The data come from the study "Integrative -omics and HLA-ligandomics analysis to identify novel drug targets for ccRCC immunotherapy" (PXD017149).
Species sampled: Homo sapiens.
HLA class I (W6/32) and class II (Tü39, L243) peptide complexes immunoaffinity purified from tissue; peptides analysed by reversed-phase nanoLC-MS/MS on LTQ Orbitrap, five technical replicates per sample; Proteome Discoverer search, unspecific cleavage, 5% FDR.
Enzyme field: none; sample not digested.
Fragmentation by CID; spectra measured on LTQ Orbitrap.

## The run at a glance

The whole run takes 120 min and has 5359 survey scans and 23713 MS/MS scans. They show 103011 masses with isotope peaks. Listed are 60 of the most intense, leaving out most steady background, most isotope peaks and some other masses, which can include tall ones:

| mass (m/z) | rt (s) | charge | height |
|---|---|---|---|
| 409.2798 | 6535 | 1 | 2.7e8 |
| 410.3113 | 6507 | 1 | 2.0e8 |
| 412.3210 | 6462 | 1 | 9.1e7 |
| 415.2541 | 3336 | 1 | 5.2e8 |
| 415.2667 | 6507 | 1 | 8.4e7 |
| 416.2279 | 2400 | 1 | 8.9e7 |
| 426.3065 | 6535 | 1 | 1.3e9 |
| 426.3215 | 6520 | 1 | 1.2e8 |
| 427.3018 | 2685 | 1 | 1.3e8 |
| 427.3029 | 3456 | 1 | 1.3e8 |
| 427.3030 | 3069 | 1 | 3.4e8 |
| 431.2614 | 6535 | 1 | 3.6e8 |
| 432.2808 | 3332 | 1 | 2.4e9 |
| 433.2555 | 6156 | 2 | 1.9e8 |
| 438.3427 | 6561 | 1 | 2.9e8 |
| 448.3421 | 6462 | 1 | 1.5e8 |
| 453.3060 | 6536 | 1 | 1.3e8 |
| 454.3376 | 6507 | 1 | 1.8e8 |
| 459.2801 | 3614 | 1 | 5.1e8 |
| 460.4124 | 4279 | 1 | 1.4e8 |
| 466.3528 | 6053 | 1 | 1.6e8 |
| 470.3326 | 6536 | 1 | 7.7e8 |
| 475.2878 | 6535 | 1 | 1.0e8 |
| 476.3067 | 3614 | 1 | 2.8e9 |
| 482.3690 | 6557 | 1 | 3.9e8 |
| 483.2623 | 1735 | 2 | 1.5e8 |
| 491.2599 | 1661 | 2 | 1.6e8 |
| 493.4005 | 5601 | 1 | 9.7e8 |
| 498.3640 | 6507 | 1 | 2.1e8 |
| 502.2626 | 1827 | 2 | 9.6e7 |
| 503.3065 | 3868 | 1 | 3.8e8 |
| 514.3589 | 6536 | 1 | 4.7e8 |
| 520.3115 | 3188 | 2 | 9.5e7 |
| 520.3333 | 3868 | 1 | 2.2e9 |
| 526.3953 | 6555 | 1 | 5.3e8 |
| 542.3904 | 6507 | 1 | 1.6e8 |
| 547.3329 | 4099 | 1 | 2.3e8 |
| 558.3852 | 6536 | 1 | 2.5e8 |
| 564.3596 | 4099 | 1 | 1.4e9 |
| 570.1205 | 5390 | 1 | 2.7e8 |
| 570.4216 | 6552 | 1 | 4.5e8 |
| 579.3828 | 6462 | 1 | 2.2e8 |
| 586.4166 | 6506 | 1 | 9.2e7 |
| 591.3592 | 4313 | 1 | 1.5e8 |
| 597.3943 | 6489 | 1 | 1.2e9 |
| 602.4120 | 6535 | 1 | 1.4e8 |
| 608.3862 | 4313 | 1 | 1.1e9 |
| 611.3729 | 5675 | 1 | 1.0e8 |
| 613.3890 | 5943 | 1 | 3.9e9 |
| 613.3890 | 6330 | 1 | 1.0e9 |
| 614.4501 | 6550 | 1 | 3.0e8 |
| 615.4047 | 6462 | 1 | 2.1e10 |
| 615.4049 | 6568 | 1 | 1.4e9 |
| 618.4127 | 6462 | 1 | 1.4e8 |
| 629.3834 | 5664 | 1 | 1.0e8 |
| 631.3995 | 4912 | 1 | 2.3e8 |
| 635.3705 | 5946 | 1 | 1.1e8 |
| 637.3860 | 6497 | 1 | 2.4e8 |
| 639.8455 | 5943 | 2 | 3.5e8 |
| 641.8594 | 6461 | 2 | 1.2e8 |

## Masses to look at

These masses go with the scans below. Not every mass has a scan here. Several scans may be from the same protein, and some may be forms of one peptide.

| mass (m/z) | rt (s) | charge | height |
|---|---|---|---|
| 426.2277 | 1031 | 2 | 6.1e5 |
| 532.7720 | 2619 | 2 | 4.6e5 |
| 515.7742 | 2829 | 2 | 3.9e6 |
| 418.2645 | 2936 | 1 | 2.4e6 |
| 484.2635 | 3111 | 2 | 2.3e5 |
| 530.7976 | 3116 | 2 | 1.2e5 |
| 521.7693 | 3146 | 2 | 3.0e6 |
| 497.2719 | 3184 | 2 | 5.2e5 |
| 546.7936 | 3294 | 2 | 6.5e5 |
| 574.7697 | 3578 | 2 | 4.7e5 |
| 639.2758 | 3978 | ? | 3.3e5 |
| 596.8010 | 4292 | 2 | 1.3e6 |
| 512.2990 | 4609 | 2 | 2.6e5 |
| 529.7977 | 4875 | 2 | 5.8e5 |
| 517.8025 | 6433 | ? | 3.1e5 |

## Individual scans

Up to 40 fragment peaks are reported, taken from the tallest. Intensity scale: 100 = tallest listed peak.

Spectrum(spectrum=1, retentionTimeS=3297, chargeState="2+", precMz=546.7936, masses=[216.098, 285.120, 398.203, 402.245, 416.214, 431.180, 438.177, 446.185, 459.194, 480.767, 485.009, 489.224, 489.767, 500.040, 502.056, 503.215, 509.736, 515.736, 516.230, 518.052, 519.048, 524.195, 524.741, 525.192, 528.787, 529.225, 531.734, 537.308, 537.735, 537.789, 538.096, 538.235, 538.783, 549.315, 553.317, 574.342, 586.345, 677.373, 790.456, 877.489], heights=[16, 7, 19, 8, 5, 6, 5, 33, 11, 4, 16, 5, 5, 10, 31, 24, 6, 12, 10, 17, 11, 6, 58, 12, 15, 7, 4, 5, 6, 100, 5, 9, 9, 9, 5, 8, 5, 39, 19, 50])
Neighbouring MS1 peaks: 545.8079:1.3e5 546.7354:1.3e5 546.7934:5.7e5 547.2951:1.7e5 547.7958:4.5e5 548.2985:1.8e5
Rank 1: NTSIQFNLR
Chance of being right: 99%
Interpreted peaks: 216.098 (b2), 285.120 (b3-H2O), 398.203 (b4-H2O), 402.245 (y3), 416.214 (b4), 480.767 (y8-H2O^2+), 489.767 (y8^2+), 537.789 (precursor-H2O^2+), 549.315 (y4), 677.373 (y5), 790.456 (y6), 877.489 (y7)

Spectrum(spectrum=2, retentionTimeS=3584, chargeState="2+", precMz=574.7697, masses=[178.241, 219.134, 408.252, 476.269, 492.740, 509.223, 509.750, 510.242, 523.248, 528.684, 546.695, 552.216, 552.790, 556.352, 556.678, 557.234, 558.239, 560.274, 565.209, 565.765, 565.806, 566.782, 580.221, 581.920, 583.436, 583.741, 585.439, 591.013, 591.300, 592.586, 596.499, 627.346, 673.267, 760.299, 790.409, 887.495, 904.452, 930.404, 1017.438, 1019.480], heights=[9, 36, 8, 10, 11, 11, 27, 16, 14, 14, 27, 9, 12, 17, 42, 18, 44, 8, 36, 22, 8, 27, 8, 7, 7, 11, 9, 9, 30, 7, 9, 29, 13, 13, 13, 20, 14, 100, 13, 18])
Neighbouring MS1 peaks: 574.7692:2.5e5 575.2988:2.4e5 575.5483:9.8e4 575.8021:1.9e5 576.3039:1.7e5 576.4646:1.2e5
Rank 1: TEPTEDSGISL
Chance of being right: 99%
Interpreted peaks: 219.134 (y2), 476.269 (y5), 558.239 (b5), 565.765 (precursor-H2O^2+), 591.300 (y6), 673.267 (b6), 760.299 (b7), 930.404 (b9), 1017.438 (b10)

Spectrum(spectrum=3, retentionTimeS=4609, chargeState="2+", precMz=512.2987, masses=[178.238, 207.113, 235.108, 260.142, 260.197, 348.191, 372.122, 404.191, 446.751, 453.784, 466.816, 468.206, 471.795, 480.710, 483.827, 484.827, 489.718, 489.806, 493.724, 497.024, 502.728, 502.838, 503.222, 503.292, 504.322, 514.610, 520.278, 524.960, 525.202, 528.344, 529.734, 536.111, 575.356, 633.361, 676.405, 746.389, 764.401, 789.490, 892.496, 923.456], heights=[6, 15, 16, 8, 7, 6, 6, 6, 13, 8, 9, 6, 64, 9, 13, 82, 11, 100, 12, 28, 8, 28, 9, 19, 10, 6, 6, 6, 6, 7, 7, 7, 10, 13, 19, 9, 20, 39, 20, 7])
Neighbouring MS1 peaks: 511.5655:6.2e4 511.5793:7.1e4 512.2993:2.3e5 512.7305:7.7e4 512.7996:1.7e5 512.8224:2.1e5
Rank 1: YALTAIMKL
Chance of being right: 50%
Runners-up: YALTALMKL 50%
The sequence fits with Ile and with Leu.
Interpreted peaks (first sequence): 207.113 (a2), 235.108 (b2), 260.197 (y2), 348.191 (b3), 446.751 (b8^2+), 503.292 (precursor-H2O^2+), 504.322 (y4), 520.278 (b5), 575.356 (y5), 633.361 (b6), 676.405 (y6), 746.389 (b7-H2O), 764.401 (b7), 789.490 (y7), 892.496 (b8)

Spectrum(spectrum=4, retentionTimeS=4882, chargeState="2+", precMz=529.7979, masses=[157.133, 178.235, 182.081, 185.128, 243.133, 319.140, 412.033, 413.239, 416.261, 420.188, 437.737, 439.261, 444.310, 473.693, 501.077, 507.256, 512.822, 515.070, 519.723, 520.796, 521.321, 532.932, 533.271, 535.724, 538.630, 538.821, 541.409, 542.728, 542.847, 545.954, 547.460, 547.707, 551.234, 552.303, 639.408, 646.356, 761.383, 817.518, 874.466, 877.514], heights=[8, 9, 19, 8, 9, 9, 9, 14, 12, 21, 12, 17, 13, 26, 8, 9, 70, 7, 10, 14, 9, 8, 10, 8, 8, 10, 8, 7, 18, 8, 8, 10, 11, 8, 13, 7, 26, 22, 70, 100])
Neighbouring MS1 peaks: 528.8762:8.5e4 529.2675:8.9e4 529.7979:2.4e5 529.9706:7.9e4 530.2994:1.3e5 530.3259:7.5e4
Rank 1: AIIDILTHY
Chance of being right: 99%
Interpreted peaks: 157.133 (a2), 182.081 (y1), 185.128 (b2), 319.140 (y2), 413.239 (b4), 420.188 (y3), 437.737 (y7^2+), 439.261 (b8^2+), 520.796 (precursor-H2O^2+), 533.271 (y4), 639.408 (b6), 646.356 (y5), 761.383 (y6), 874.466 (y7), 877.514 (b8)

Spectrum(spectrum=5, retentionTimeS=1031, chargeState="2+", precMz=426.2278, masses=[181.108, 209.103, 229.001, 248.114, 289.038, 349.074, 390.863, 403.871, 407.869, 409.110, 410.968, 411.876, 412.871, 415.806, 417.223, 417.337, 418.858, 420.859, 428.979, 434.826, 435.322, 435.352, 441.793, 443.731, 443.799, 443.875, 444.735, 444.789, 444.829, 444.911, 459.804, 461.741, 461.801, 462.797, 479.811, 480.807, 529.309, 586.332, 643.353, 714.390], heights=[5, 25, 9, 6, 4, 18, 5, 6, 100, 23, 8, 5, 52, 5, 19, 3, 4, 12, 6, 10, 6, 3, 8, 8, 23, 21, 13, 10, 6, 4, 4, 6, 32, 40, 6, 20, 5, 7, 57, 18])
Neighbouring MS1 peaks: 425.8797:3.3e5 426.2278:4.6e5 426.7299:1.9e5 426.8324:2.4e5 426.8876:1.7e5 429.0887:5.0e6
Rank 1: HAGGPVSAR
Chance of being right: 95%
Interpreted peaks: 181.108 (a2), 209.103 (b2), 248.114 (b3-H2O), 417.223 (precursor-H2O^2+), 529.309 (y5), 586.332 (y6), 643.353 (y7), 714.390 (y8)

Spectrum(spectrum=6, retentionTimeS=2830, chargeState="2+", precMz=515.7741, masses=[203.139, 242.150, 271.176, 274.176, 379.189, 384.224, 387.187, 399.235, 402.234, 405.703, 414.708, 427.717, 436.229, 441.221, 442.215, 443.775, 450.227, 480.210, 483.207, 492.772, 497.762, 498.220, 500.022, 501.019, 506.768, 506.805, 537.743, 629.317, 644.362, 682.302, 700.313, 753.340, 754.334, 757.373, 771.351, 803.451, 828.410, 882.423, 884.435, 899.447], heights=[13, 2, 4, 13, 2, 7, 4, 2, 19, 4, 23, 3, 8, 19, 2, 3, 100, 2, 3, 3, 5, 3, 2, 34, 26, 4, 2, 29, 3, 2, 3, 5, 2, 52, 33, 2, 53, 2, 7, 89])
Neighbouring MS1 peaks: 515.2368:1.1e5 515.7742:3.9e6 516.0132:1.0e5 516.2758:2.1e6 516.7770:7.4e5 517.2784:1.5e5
Rank 1: KEEELQAAL
Chance of being right: 99%
Interpreted peaks: 203.139 (y2), 242.150 (int. LQ), 274.176 (y3), 379.189 (b6^2+), 384.224 (y4-H2O), 387.187 (b3), 402.234 (y4), 405.703 (b7-H2O^2+), 414.708 (b7^2+), 441.221 (b8-H2O^2+), 450.227 (b8^2+), 498.220 (b4-H2O), 506.768 (precursor-H2O^2+), 629.317 (b5), 644.362 (y6), 757.373 (b6), 828.410 (b7), 882.423 (b8-NH3), 884.435 (y8-H2O), 899.447 (b8)

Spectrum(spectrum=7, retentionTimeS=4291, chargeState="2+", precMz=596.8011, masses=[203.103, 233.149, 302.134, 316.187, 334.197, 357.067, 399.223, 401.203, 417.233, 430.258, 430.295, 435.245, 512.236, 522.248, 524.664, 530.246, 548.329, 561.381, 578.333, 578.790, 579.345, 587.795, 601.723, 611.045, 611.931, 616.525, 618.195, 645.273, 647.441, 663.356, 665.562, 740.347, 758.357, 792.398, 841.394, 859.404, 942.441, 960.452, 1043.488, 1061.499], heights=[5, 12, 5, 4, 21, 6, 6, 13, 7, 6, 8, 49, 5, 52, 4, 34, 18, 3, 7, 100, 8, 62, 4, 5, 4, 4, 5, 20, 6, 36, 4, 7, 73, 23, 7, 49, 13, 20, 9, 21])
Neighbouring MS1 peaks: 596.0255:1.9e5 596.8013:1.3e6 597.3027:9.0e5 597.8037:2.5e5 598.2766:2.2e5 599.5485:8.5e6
Rank 1: TEAVEDLTTTL
Chance of being right: 99%
Interpreted peaks: 203.103 (a2), 233.149 (y2), 302.134 (b3), 316.187 (y3-H2O), 334.197 (y3), 401.203 (b4), 417.233 (y4-H2O), 435.245 (y4), 512.236 (b5-H2O), 530.246 (b5), 548.329 (y5), 587.795 (precursor-H2O^2+), 645.273 (b6), 663.356 (y6), 740.347 (b7-H2O), 758.357 (b7), 792.398 (y7), 841.394 (b8-H2O), 859.404 (b8), 942.441 (b9-H2O), 960.452 (b9), 1043.488 (b10-H2O), 1061.499 (b10)

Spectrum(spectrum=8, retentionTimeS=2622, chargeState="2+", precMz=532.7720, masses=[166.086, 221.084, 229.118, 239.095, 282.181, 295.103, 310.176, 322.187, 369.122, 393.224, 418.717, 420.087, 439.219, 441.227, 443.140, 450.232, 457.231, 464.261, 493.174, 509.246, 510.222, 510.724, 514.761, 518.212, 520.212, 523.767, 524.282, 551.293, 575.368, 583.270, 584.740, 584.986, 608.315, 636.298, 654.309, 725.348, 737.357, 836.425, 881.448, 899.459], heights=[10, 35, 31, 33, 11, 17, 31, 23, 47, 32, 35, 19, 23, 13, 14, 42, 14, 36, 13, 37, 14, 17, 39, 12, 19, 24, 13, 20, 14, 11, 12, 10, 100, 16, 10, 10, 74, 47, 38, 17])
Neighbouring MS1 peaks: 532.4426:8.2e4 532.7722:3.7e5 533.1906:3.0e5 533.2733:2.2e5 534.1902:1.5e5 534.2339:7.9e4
Rank 1: EVVEGSAARF
Chance of being right: 99%
Interpreted peaks: 166.086 (y1), 229.118 (b2), 310.176 (b3-H2O), 322.187 (y2), 393.224 (y3), 418.717 (y8^2+), 439.219 (b4-H2O), 441.227 (b9-H2O^2+), 450.232 (b9^2+), 457.231 (b4), 464.261 (y4), 523.767 (precursor-H2O^2+), 551.293 (y5), 583.270 (b6-H2O), 608.315 (y6), 654.309 (b7-H2O), 725.348 (b8-H2O), 737.357 (y7), 836.425 (y8), 881.448 (b9-H2O), 899.459 (b9)

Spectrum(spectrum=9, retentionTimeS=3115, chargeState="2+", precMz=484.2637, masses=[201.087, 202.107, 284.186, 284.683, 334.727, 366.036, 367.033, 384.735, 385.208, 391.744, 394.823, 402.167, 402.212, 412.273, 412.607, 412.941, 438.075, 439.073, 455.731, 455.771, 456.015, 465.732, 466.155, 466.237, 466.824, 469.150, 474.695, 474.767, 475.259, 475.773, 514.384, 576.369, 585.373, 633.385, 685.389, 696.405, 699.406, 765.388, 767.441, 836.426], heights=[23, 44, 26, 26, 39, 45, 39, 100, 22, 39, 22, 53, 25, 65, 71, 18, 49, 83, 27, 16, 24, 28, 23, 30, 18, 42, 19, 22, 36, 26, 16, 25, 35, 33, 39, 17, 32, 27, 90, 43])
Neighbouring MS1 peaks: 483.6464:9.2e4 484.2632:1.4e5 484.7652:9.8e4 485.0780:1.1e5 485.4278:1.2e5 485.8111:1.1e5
Rank 1: AEAGLHVSAL
Chance of being right: 90%
Interpreted peaks: 201.087 (b2), 475.259 (precursor-H2O^2+), 696.405 (y7), 765.388 (b8), 767.441 (y8), 836.426 (b9)

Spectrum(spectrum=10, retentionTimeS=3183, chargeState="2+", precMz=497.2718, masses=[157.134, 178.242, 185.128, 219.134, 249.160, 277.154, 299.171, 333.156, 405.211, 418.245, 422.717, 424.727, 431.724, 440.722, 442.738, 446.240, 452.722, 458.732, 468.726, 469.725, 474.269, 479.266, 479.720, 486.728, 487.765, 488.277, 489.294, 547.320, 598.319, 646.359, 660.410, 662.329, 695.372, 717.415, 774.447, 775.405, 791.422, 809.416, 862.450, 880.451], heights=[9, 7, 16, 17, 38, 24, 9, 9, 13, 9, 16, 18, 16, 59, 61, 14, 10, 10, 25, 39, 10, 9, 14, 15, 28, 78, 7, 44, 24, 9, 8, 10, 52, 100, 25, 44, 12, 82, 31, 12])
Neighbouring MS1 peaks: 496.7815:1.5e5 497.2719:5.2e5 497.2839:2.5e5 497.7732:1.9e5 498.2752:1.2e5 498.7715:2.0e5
Rank 1: LANPHELSL
Chance of being right: 99%
Interpreted peaks: 157.134 (a2), 185.128 (b2), 219.134 (y2), 299.171 (b3), 405.211 (y7^2+), 422.717 (b8-H2O^2+), 431.724 (b8^2+), 598.319 (y5), 662.329 (b6), 695.372 (y6), 775.405 (b7), 809.416 (y7), 880.451 (y8)

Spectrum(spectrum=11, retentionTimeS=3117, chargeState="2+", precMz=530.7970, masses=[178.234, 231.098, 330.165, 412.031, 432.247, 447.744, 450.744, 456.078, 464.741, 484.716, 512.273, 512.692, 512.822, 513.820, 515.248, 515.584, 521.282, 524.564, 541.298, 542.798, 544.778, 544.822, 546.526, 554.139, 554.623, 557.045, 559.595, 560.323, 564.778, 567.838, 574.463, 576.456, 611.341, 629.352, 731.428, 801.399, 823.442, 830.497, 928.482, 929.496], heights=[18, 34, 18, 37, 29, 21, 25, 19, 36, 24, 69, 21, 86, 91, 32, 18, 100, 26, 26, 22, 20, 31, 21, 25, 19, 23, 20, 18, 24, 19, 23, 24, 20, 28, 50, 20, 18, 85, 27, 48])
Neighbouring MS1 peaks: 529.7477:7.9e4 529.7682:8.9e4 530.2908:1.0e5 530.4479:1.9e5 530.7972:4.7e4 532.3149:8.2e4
Rank 1: TEVTVVGDKL
Chance of being right: 99%
Interpreted peaks: 231.098 (b2), 330.165 (b3), 432.247 (y4), 512.273 (b5-H2O), 611.341 (b6-H2O), 629.352 (b6), 731.428 (y7), 801.399 (b8), 830.497 (y8), 929.496 (b9)

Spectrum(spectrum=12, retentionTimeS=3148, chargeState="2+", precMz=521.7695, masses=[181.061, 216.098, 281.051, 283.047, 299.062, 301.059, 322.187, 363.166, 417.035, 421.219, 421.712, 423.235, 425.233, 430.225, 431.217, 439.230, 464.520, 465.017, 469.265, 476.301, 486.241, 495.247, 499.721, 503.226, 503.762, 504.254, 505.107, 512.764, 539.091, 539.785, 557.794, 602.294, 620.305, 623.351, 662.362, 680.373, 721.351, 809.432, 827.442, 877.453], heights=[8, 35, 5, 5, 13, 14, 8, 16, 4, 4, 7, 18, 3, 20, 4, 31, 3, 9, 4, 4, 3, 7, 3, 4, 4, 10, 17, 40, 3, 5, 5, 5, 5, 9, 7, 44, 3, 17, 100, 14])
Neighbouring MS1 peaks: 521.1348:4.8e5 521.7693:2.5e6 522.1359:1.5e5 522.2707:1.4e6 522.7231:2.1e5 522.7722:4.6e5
Rank 1: SQFGTVTRF
Chance of being right: 99%
Interpreted peaks: 216.098 (b2), 322.187 (y2), 363.166 (b3), 423.235 (y3), 430.225 (b8-H2O^2+), 439.230 (b8^2+), 503.226 (b5-H2O), 512.764 (precursor-H2O^2+), 602.294 (b6-H2O), 620.305 (b6), 623.351 (y5), 662.362 (y6-H2O), 680.373 (y6), 721.351 (b7), 809.432 (y7-H2O), 827.442 (y7), 877.453 (b8)

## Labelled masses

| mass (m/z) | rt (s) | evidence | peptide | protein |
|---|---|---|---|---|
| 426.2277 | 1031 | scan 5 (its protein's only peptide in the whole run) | HAGGPVSAR | ENPP3 (rests on one peptide) |
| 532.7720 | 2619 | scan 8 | EVVEGSAARF | MYLK |
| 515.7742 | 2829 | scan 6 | KEEELQAAL | MYH9 (or a close relative) |
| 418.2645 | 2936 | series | probably an ethoxylated polymer, in a series with steps of C2H4O | - |
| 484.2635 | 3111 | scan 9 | AEAGLHVSAL | TBX2 |
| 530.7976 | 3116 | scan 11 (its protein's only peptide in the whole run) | TEVTVVGDKL | MYOM1 (rests on one peptide) |
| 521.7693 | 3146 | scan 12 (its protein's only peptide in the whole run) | SQFGTVTRF | NIFK (rests on one peptide) |
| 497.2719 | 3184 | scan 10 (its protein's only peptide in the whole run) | LANPHELSL | DDI2 (rests on one peptide) |
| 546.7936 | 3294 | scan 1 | NTSIQFNLR | PNPLA2 |
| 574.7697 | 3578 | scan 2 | TEPTEDSGISL | GTF2I |
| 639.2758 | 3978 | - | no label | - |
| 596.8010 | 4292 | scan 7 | TEAVEDLTTTL | TLN1 |
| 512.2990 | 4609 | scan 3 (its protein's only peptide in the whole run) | YALTAIMKL (I or L uncertain) | AP1G1 (or a close relative) (rests on one peptide) |
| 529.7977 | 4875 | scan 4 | AIIDILTHY | PIP4K2A |
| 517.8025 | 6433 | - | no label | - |